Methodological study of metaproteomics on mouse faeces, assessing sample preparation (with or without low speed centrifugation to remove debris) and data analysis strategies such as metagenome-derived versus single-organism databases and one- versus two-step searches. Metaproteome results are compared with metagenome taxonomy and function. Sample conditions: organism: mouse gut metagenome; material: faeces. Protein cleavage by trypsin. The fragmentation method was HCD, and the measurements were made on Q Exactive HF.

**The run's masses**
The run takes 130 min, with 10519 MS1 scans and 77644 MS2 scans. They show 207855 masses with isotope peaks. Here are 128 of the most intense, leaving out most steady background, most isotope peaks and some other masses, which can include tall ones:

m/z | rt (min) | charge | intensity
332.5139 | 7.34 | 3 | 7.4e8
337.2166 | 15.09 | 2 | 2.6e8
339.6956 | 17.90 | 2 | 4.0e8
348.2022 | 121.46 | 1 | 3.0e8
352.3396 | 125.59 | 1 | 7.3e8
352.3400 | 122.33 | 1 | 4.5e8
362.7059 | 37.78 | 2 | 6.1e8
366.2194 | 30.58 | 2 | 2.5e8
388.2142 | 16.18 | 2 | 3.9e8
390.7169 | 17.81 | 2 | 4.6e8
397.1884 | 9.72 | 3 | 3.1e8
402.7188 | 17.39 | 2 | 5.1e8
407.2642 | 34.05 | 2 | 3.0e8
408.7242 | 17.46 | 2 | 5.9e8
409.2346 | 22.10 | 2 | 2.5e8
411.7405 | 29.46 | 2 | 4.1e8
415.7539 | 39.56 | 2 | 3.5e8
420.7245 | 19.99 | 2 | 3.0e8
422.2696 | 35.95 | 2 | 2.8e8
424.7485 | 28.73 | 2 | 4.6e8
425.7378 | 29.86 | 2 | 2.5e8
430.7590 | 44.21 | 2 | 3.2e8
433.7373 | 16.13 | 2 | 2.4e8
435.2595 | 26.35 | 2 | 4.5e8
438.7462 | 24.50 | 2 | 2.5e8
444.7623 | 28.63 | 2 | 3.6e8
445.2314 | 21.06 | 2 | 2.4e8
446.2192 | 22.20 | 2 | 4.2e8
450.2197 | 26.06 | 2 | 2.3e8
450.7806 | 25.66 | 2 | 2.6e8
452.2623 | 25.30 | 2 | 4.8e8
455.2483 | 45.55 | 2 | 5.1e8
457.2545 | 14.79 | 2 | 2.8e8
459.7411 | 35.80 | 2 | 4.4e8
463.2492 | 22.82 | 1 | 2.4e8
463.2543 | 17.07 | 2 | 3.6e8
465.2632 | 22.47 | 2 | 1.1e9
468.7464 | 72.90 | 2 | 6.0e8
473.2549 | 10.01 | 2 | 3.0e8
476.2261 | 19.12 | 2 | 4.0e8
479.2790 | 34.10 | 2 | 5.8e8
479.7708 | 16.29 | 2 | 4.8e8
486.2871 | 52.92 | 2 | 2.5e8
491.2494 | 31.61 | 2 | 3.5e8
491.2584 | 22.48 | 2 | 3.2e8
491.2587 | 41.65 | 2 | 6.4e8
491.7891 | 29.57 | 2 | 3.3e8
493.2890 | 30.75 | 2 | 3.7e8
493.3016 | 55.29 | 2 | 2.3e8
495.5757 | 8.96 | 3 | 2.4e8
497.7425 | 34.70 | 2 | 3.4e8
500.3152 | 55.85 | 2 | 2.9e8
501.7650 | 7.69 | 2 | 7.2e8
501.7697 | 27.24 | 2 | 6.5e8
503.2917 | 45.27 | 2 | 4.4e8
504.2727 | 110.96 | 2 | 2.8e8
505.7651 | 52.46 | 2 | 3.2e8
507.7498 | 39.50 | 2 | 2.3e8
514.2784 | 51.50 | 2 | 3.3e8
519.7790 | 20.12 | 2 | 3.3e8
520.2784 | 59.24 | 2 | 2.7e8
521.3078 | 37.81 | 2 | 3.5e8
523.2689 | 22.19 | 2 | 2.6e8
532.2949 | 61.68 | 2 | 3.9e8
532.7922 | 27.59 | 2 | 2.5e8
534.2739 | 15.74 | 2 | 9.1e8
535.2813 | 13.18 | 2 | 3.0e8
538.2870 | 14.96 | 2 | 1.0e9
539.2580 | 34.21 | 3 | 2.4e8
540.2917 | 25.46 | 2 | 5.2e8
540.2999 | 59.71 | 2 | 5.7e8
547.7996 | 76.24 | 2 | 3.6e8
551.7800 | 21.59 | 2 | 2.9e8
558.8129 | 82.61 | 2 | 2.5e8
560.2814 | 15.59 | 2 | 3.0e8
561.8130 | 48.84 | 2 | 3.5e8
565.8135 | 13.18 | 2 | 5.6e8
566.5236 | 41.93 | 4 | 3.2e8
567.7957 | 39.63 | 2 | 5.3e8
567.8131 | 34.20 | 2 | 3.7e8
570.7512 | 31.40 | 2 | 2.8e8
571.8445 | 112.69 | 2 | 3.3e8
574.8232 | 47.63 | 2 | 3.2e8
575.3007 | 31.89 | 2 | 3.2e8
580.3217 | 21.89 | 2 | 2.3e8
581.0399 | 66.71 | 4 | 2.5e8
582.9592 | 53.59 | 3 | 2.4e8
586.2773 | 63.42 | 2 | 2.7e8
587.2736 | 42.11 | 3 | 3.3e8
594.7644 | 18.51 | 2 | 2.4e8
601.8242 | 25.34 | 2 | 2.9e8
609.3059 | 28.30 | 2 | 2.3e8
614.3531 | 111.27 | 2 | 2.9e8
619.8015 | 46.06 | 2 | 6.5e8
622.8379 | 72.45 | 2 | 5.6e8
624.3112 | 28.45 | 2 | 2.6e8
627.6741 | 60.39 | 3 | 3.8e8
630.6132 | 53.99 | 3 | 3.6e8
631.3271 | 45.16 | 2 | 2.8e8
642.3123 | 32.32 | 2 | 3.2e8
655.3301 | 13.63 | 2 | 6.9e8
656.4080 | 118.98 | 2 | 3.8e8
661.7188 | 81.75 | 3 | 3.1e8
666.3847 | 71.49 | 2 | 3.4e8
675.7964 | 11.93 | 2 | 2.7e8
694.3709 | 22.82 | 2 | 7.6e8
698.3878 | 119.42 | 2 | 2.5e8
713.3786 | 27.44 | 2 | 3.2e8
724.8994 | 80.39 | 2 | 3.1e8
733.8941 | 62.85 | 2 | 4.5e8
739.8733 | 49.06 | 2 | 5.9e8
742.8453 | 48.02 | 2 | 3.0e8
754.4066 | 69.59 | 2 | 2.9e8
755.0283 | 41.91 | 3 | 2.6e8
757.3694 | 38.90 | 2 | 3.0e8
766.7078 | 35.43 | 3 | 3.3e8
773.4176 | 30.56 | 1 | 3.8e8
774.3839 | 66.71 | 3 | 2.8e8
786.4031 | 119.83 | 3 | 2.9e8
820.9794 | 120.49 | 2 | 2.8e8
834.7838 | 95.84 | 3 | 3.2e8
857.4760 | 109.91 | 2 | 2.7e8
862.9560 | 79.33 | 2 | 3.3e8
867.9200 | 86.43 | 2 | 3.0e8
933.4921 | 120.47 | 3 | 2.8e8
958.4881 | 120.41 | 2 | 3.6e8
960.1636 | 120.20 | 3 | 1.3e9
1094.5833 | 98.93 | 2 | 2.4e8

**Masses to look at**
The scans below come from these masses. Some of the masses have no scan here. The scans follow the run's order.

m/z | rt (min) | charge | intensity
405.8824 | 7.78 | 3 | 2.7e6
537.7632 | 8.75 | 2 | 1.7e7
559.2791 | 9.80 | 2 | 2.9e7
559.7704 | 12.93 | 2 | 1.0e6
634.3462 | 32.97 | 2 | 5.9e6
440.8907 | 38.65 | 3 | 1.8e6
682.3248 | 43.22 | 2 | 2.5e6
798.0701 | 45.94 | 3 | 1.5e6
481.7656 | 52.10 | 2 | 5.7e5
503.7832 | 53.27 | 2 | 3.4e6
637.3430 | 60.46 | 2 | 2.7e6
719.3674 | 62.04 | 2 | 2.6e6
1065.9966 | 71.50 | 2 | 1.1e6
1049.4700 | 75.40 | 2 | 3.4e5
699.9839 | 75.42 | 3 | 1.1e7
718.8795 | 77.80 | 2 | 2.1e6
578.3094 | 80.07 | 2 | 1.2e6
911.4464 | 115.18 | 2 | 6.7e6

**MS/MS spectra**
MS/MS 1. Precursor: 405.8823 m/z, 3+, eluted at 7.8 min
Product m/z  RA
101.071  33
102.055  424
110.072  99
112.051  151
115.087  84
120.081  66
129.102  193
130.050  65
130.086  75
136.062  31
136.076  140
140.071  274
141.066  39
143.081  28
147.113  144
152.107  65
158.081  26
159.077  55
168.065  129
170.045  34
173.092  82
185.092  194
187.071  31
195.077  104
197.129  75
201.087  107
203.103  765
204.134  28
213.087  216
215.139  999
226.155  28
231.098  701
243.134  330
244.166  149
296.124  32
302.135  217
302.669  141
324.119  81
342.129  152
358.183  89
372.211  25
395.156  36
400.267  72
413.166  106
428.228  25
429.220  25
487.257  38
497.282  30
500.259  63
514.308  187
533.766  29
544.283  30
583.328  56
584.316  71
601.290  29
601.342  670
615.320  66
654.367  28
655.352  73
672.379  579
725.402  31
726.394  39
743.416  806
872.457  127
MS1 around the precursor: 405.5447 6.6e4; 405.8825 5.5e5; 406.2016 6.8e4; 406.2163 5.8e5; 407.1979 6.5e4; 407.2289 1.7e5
Ions assigned:
215.139,a2
743.416,y7
203.103,internal ET-CO
231.098,internal ET
601.342,y5
672.379,y6
102.055,E immonium
243.134,b2
302.135,internal TEA
213.087,internal ET-H2O
129.102,y1-H2O
514.308,y4
244.166,y2
147.113,y1
872.457,y8
201.087,internal EA
358.183,internal SNR
115.087,internal AA-CO
173.092,internal EA-CO
130.086,y1-NH3
655.352,y6-NH3
400.267,y3
584.316,y5-NH3
583.328,y5-H2O
159.077,internal AS
141.066,internal AS-H2O
726.394,y7-NH3
487.257,y9++
725.402,y7-H2O
497.282,y4-NH3
654.367,y6-H2O
143.081,internal AA
226.155,y2-H2O
429.220,internal ASNR
372.211,y7++
Best candidate: LETEAASNRPK
Conf.: very strong
Alternative assignments: n/a

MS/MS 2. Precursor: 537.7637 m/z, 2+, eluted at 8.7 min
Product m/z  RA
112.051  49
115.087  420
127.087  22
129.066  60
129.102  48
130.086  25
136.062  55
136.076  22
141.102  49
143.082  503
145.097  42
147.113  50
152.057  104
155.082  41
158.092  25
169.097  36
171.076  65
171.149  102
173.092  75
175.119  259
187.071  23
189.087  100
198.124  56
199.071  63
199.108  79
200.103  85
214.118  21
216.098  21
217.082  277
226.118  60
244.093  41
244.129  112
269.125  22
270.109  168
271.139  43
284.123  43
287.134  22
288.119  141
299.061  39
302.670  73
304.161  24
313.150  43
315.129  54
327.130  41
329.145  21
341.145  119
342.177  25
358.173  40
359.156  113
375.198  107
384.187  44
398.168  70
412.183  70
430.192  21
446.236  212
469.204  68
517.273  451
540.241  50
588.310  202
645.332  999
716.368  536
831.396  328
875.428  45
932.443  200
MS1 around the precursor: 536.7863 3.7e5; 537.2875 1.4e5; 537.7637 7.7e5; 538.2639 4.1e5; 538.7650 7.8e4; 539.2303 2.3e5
Ions assigned:
645.332,y7
716.368,y8
143.082,b2
517.273,y5
115.087,a2
831.396,y9
217.082,internal TD
175.119,y1
446.236,y4
588.310,y6
932.443,y10
270.109,internal ATD-H2O
288.119,internal ATD
341.145,b4-H2O
359.156,b4
244.129,b3
375.198,y3
189.087,internal TD-CO
200.103,internal AGA
173.092,internal AT
412.183,b5-H2O
469.204,b6-H2O
199.071,internal TD-H2O
129.066,internal AG
226.118,b3-H2O
315.129,internal DAGA
540.241,b7-H2O
271.139,internal AGAA
145.097,internal AT-CO
244.093,internal DAG
155.082,internal AT-H2O
358.173,y3-NH3
158.092,y1-NH3
304.161,y2
187.071,internal DA
287.134,y2-NH3
430.192,b5
214.118,internal AAA
Best candidate: AATDAGAAAAER
Conf.: very strong
Alternative assignments: n/a

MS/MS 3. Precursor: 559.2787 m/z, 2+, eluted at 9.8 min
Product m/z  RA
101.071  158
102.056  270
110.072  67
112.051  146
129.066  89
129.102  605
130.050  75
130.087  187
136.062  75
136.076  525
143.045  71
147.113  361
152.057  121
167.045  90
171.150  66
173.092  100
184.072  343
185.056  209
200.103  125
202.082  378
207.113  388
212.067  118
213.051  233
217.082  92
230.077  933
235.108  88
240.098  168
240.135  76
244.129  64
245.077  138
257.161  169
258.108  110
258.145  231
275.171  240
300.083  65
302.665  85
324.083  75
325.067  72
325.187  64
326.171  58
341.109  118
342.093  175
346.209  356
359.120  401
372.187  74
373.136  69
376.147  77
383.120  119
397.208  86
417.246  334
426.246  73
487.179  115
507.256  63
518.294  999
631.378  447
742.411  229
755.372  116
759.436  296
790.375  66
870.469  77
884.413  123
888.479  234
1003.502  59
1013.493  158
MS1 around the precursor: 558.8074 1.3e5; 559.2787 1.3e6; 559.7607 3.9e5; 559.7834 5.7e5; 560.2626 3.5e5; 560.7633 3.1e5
Ions assigned:
518.294,y5
230.077,b2
129.102,y1-H2O
631.378,y6
359.120,b3
202.082,a2
147.113,y1
346.209,y3
417.246,y4
759.436,y7
102.056,E immonium
275.171,y2
888.479,y8
213.051,b2-NH3
258.145,y2-NH3
742.411,y7-NH3
130.087,y1-NH3
342.093,b3-NH3
257.161,y2-H2O
240.098,internal EQ-H2O
101.071,Q immonium
245.077,internal DE
200.103,internal AQ
341.109,b3-H2O
212.067,b2-H2O
487.179,b4
258.108,internal EQ
173.092,internal TA
217.082,internal DE-CO
870.469,y8-H2O
372.187,internal TAAQ
373.136,internal DEQ
244.129,internal TAA
1003.502,y9
Best candidate: NDEQITAAQK
Conf.: very strong
Alternative assignments: n/a

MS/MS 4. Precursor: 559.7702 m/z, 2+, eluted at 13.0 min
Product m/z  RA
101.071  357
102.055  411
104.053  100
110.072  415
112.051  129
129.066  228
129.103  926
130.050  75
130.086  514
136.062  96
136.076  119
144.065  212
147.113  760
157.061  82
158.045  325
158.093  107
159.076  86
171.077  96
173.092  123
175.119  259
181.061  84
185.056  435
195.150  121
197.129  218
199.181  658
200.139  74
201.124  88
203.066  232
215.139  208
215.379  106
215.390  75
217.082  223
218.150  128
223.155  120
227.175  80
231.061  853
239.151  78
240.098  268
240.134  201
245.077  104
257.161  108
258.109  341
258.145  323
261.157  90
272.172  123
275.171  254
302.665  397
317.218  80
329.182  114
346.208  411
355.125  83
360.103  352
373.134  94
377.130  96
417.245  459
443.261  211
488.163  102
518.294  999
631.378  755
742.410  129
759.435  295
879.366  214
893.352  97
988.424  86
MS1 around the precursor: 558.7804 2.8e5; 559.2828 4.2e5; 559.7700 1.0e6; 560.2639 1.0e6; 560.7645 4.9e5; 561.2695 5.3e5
Relative to scan 3, this peptide measures about 0.98 Da heavier. The peaks in common include that scan's y1, y2, y3, y4, y5, y6 and y7. Shifted by that mass: that scan's b2 to 231.061, b3 to 360.103, b4 to 488.163.
Ions assigned:
518.294,y5
129.103,y1-H2O
231.061,b2
147.113,y1
631.378,y6
130.086,y1-NH3
417.245,y4
346.208,y3
102.055,E immonium
101.071,Q immonium
360.103,b3
258.109,internal EQ
258.145,y2-NH3
759.435,y7
240.098,internal EQ-H2O
275.171,y2
203.066,a2
217.082,internal DE-CO
197.129,internal IT-H2O
215.139,internal IT
742.410,y7-NH3
173.092,internal TA
329.182,y3-NH3
257.161,y2-H2O
245.077,internal DE
488.163,b4
373.134,internal DEQ
355.125,internal DEQ-H2O
Best candidate: N[Deamidated]DEQITAAQK
Conf.: very strong
Alternative assignments: n/a

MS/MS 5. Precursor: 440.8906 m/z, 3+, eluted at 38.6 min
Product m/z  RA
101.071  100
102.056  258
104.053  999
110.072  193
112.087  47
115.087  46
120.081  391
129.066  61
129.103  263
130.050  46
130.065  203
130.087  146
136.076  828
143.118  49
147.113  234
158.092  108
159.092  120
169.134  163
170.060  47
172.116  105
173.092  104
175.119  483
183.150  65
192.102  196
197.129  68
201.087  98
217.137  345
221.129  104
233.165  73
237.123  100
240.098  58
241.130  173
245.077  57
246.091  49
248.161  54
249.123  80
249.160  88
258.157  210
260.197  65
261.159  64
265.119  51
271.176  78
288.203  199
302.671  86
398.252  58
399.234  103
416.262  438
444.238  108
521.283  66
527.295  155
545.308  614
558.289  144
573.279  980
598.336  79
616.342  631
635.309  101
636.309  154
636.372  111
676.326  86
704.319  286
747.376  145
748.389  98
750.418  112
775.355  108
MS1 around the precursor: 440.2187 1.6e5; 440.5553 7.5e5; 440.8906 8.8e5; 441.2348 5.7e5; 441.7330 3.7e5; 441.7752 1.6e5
Ions assigned:
104.053,M immonium
573.279,b4
616.342,y5
545.308,y4
175.119,y1
416.262,y3
704.319,b5
102.056,E immonium
258.157,b2
288.203,y2
241.130,b2-NH3
527.295,y4-H2O
747.376,y6
159.092,W immonium
775.355,b6
158.092,y1-NH3
444.238,b3
173.092,internal AE-CO
399.234,y3-NH3
101.071,Q immonium
201.087,internal AE
676.326,a5
598.336,y5-H2O
271.176,y2-NH3
398.252,y3-H2O
112.087,R-NH3 immonium
Best candidate: TRWEMAEQLR via the M+1 peak
Conf.: very strong
Alternative assignments: n/a

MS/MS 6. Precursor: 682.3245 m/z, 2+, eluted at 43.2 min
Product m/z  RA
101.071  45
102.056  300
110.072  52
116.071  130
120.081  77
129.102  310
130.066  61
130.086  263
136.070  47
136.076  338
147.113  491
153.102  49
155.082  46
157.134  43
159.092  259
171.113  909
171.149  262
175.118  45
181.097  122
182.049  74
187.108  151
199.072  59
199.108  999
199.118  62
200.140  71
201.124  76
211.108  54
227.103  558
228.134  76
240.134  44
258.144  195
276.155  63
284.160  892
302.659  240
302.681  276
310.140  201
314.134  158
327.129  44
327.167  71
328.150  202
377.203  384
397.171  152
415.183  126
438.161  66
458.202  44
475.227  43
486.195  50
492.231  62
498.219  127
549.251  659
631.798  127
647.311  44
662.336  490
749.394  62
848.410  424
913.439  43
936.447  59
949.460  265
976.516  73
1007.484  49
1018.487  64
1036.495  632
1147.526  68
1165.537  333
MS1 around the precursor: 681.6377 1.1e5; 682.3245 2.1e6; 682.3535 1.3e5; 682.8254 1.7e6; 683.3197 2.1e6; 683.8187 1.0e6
Ions assigned:
199.108,b2
171.113,a2
549.251,y5
1036.495,y9
227.103,internal PE
147.113,y1
662.336,y6
848.410,y7
377.203,y3
1165.537,y10
129.102,y1-H2O
102.056,E immonium
949.460,y8
130.086,y1-NH3
159.092,W immonium
328.150,b3
310.140,b3-H2O
258.144,y2-H2O
314.134,internal PES
397.171,b4-H2O
498.219,b5-H2O
631.798,y11++
415.183,b4
181.097,b2-H2O
1147.526,y10-H2O
1018.487,y9-H2O
276.155,y2
492.231,y4
Best candidate: TPESTWLGDTEK
Conf.: very strong
Alternative assignments: n/a

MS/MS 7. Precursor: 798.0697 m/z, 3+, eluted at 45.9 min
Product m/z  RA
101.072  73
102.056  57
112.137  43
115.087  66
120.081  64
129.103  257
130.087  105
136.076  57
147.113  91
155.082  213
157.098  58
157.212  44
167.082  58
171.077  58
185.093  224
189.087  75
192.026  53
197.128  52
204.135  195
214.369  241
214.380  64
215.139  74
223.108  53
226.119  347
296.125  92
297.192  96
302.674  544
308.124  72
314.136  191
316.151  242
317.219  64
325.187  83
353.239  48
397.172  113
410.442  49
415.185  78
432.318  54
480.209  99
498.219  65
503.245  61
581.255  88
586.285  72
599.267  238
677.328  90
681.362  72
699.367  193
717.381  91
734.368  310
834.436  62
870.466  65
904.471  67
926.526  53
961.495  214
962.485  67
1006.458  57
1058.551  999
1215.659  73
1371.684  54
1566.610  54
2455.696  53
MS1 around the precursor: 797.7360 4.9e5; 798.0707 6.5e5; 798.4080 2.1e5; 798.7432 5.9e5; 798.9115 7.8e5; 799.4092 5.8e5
Ions assigned:
1058.551,y11
226.119,internal PGA
734.368,y7
129.103,y1-H2O
316.151,internal VSE
961.495,y10
204.135,y2
699.367,b7-H2O
314.136,internal PSE
130.087,y1-NH3
296.125,internal PSE-H2O
147.113,y1
717.381,b7
325.187,internal PGAV
415.185,internal PSET
101.072,Q immonium
586.285,b6-H2O
904.471,y9
317.219,y3
503.245,b5
102.056,E immonium
Best candidate: VSTSQTIPSETTTPGAVSENSIGK via the M+1 peak
Conf.: strong
Alternative assignments: n/a

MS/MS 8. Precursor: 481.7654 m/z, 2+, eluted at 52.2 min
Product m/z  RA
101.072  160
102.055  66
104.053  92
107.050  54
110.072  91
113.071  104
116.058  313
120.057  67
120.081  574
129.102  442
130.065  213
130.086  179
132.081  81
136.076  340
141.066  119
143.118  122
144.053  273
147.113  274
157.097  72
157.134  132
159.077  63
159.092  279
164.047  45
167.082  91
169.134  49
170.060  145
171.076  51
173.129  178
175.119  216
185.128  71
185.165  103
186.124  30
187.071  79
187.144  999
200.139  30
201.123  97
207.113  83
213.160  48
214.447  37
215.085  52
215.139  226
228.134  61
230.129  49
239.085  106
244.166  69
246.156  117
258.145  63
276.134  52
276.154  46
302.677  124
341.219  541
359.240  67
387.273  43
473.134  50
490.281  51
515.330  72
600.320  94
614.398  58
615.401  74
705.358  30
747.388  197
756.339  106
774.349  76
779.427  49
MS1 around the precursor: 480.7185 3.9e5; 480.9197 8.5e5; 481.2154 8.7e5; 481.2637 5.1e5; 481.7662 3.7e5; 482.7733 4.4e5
Ions assigned:
187.144,a2
120.081,F immonium
341.219,y3
129.102,y1-H2O
147.113,y1
215.139,b2
747.388,y7
130.086,y1-NH3
600.320,y6
104.053,M immonium
244.166,y2
276.134,internal FGA
Best candidate: TLFGAMPPK via the M+1 peak
Conf.: very strong
Alternative assignments: n/a

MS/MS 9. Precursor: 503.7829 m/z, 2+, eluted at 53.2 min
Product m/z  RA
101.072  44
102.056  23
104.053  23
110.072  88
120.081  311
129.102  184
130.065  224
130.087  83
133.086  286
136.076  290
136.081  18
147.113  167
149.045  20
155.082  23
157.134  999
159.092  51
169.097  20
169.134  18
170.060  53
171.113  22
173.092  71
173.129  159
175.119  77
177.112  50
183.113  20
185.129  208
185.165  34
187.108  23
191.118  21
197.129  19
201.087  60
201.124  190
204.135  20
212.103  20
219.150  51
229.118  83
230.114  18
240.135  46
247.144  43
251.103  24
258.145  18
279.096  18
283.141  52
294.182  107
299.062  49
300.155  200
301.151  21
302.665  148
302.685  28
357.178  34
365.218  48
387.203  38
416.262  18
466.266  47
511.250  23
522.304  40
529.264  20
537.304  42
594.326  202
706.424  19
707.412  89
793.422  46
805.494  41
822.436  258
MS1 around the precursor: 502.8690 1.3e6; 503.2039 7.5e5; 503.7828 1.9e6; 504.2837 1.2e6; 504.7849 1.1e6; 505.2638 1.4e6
Ions assigned:
157.134,a2
120.081,F immonium
822.436,y8
185.129,b2
594.326,y6
300.155,b3
201.124,internal ID-CO
129.102,y1-H2O
147.113,y1
294.182,y2
707.412,y7
130.087,y1-NH3
229.118,internal ID
173.092,internal AT
365.218,y3
466.266,y4
537.304,y5
357.178,internal DLGA
155.082,internal AT-H2O
171.113,internal LG
301.151,internal GATA
212.103,internal GAT-H2O
230.114,internal GAT
Best candidate: AIDLGATAFK
Conf.: very strong
Alternative assignments: n/a

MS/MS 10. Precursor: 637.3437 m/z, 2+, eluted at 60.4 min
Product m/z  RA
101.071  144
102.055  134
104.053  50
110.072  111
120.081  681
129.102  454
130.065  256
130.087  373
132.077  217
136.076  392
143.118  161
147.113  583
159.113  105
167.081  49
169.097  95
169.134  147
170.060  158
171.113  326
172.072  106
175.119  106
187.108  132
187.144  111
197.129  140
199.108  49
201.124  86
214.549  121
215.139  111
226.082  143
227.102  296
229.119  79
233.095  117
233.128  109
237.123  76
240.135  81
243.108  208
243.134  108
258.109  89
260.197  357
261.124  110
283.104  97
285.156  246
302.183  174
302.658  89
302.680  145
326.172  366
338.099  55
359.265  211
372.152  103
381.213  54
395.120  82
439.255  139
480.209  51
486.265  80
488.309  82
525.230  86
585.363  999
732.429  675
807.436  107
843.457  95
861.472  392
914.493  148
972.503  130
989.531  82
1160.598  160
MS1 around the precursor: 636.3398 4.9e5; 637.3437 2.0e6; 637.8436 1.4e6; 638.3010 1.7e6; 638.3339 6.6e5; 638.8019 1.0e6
Ions assigned:
585.363,y5
120.081,F immonium
732.429,y6
147.113,y1
129.102,y1-H2O
861.472,y7
130.087,y1-NH3
326.172,internal PEV
260.197,y2
171.113,b2
227.102,internal PE
285.156,b3
359.265,y3
243.108,internal NQ
143.118,a2
1160.598,y10
101.071,Q immonium
439.255,internal PEVL
102.055,E immonium
972.503,y8-NH3
172.072,internal GN
372.152,internal NQE
843.457,y7-H2O
258.109,internal QE
201.124,internal EV-CO
525.230,b5-NH3
989.531,y8
488.309,y4
486.265,y8-H2O++
229.119,internal EV
199.108,internal PE-CO
Best candidate: LGNQEFPEVLK
Conf.: moderate
Alternative assignments: n/a

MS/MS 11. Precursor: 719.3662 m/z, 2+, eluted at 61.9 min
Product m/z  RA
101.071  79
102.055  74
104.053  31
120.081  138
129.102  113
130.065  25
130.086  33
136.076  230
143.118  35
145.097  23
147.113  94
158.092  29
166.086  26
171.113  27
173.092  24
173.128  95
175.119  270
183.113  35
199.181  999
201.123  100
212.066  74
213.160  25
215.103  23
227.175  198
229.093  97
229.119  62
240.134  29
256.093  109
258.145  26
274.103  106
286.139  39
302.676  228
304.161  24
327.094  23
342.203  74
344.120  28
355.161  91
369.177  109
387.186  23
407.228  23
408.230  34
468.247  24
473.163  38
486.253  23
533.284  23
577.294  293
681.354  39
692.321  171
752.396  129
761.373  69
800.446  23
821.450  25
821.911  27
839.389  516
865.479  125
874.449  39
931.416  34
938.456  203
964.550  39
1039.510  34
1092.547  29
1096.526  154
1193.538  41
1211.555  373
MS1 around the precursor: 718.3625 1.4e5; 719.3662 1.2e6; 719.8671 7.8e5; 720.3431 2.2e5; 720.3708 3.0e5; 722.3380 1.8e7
Ions assigned:
199.181,a2
839.389,y7
1211.555,y11
577.294,y5
175.119,y1
938.456,y8
227.175,b2
692.321,y6
1096.526,y10
120.081,F immonium
256.093,internal DGT-H2O
274.103,internal DGT
201.123,internal TV
173.128,internal TV-CO
102.055,E immonium
342.203,b3
229.119,internal ID
1193.538,y11-H2O
286.139,internal IDG
183.113,internal TV-H2O
1039.510,y9
158.092,y1-NH3
240.134,internal GTV-H2O
258.145,internal GTV
304.161,y2
387.186,internal IDGT
Best candidate: LIDGTVFDSSVER
Conf.: very strong
Alternative assignments: n/a

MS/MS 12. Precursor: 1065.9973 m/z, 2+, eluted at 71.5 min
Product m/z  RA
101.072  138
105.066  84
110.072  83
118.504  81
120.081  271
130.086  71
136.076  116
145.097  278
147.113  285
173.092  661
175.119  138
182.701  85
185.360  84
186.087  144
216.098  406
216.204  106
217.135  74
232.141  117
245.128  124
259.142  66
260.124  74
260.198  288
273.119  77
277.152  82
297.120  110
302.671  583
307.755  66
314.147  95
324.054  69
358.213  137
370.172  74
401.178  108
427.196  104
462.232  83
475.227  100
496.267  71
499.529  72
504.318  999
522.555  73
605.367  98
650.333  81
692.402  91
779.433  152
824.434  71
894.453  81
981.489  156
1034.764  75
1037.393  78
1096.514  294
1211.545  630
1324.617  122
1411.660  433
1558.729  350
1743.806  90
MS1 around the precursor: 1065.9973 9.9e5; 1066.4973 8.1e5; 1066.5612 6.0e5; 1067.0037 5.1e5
Ions assigned:
504.318,y4
173.092,b2
1211.545,y11
1411.660,y13
216.098,internal SQ
1558.729,y14
1096.514,y10
260.198,y2
147.113,y1
145.097,a2
120.081,F immonium
981.489,y9
779.433,y7
186.087,internal QG
101.072,Q immonium
358.213,internal PFI
245.128,internal PF
1324.617,y12
401.178,internal SQGQ
427.196,b5-H2O
605.367,y5
314.147,internal QGQ
692.402,y6
1743.806,y16
894.453,y8
273.119,internal SQG
217.135,internal PF-CO
260.124,b3
370.172,b4-H2O
130.086,y1-NH3
Best candidate: TASQGQFSIDDSDSSTPFIK
Conf.: very strong
Alternative assignments: n/a

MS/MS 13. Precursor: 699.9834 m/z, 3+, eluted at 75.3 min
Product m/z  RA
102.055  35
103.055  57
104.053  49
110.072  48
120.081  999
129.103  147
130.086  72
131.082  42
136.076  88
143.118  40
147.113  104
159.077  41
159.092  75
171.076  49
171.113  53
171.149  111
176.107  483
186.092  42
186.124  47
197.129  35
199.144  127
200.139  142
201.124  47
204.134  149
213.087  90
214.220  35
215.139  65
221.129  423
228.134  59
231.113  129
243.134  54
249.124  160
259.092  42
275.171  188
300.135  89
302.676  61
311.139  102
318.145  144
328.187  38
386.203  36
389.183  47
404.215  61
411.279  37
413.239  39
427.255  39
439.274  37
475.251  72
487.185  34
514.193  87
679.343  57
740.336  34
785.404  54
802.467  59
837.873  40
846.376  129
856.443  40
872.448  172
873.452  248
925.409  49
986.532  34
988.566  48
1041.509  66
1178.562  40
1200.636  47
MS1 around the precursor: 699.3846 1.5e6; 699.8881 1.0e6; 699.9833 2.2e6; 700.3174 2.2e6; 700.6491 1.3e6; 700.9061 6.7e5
Ions assigned:
120.081,F immonium
221.129,a2
275.171,y3
249.124,b2
204.134,y2
129.103,y1-H2O
318.145,b3-H2O
846.376,y15++
231.113,b2-H2O
147.113,y1
213.087,internal PD
514.193,internal PDWD
159.092,W immonium
475.251,y5
130.086,y1-NH3
1041.509,y10
404.215,y4
679.343,y7
925.409,y17++
110.072,H immonium
389.183,b4-H2O
186.124,y2-H2O
131.082,internal SA-CO
159.077,internal SA
1178.562,y11
386.203,y4-H2O
102.055,E immonium
740.336,y13++
Best candidate: FTSAPDWDHTNFGFAEAGK
Conf.: very strong
Alternative assignments: n/a

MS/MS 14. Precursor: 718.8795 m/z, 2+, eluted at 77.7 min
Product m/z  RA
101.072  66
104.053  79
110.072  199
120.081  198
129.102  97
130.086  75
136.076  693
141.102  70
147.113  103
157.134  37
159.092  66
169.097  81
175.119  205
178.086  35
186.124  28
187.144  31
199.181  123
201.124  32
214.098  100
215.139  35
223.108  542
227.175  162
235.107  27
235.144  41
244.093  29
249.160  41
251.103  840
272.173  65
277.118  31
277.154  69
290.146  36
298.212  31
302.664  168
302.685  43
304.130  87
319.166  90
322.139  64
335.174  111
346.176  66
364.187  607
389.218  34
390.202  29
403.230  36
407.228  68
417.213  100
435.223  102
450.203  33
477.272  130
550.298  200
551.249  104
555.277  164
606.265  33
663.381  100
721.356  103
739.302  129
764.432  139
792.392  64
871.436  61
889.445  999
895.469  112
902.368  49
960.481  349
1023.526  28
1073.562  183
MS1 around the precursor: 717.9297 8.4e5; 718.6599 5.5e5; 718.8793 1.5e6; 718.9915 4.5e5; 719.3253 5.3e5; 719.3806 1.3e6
Ions assigned:
889.445,y9
251.103,b2
136.076,Y immonium
364.187,b3
223.108,a2
960.481,y10
1073.562,y11
555.277,internal PAGLTD
227.175,internal IL
477.272,b4
199.181,internal IL-CO
335.174,y3
551.249,y5
721.356,y7
147.113,y1
129.102,y1-H2O
169.097,internal AP
104.053,M immonium
130.086,y1-NH3
141.102,internal AP-CO
277.154,internal YI
346.176,b3-H2O
792.392,y8
871.436,y9-H2O
249.160,internal YI-CO
215.139,internal LT
450.203,y4
187.144,internal LT-CO
298.212,internal ILA
Best candidate: SYILAPAGLTDGMK
Conf.: very strong
Alternative assignments: n/a

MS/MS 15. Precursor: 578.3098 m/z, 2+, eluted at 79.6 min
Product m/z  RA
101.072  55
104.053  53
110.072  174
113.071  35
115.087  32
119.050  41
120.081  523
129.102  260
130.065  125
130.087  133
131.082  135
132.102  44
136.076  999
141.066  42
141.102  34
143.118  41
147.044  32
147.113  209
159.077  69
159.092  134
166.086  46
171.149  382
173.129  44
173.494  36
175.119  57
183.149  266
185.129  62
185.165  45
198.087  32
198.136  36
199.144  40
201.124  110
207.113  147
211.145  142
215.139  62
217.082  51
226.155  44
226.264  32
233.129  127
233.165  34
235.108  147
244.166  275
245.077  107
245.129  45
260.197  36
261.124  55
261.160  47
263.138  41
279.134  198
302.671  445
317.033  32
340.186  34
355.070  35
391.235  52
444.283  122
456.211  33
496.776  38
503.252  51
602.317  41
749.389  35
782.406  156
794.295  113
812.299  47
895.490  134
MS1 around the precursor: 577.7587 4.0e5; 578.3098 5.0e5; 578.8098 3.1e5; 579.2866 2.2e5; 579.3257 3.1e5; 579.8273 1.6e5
Ions assigned: -
Best candidate: none found

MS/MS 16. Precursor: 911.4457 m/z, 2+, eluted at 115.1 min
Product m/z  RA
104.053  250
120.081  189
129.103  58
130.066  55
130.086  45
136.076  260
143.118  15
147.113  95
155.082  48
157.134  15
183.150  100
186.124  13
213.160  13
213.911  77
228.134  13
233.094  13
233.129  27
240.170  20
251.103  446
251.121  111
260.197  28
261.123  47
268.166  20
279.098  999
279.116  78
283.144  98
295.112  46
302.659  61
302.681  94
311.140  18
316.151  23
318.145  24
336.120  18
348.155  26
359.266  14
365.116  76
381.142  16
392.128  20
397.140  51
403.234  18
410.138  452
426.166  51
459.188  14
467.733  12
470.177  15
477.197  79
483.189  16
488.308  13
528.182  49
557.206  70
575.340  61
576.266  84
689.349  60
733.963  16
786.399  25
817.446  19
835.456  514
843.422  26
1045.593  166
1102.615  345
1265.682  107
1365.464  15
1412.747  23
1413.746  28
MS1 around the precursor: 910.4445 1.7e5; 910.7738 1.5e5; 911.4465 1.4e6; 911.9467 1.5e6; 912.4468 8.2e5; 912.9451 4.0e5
Ions assigned:
279.098,b2
835.456,y7
410.138,b3
251.103,a2
1102.615,y10
136.076,Y immonium
104.053,M immonium
120.081,F immonium
1045.593,y9
251.121,internal MF-CO
1265.682,y11
283.144,internal FY-CO
147.113,y1
576.266,internal PYSEV
477.197,internal PYSE
279.116,internal MF
557.206,b4
575.340,y5
689.349,internal PYSEVL
129.103,y1-H2O
155.082,internal GP
261.123,internal PY
295.112,internal YM
130.086,y1-NH3
260.197,y2
1413.746,y12 isotope
233.129,internal PY-CO
348.155,internal PYS
318.145,internal YGP
1412.747,y12
316.151,internal SEV
392.128,b3-H2O
268.166,internal GPI
817.446,y7-H2O
311.140,internal FY
359.266,y3
213.160,internal VL
488.308,y4
Best candidate: DYMFYGPIPYSEVLK
Conf.: very strong
Alternative assignments: n/a

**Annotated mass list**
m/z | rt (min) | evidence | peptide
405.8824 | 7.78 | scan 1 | LETEAASNRPK
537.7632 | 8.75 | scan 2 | AATDAGAAAAER
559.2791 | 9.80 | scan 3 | NDEQITAAQK
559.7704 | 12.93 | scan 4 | N[Deamidated]DEQITAAQK
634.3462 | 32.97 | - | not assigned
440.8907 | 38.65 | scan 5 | TRWEMAEQLR via the M+1 peak
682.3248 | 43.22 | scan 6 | TPESTWLGDTEK
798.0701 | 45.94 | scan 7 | VSTSQTIPSETTTPGAVSENSIGK via the M+1 peak
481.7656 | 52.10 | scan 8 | TLFGAMPPK via the M+1 peak
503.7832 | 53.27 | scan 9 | AIDLGATAFK
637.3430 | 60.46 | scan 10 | LGNQEFPEVLK (uncertain)
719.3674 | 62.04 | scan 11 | LIDGTVFDSSVER
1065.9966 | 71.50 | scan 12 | TASQGQFSIDDSDSSTPFIK
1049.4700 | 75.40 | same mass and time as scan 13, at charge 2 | FTSAPDWDHTNFGFAEAGK
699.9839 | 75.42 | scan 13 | FTSAPDWDHTNFGFAEAGK
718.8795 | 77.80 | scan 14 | SYILAPAGLTDGMK
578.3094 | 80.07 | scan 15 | not assigned
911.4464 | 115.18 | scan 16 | DYMFYGPIPYSEVLK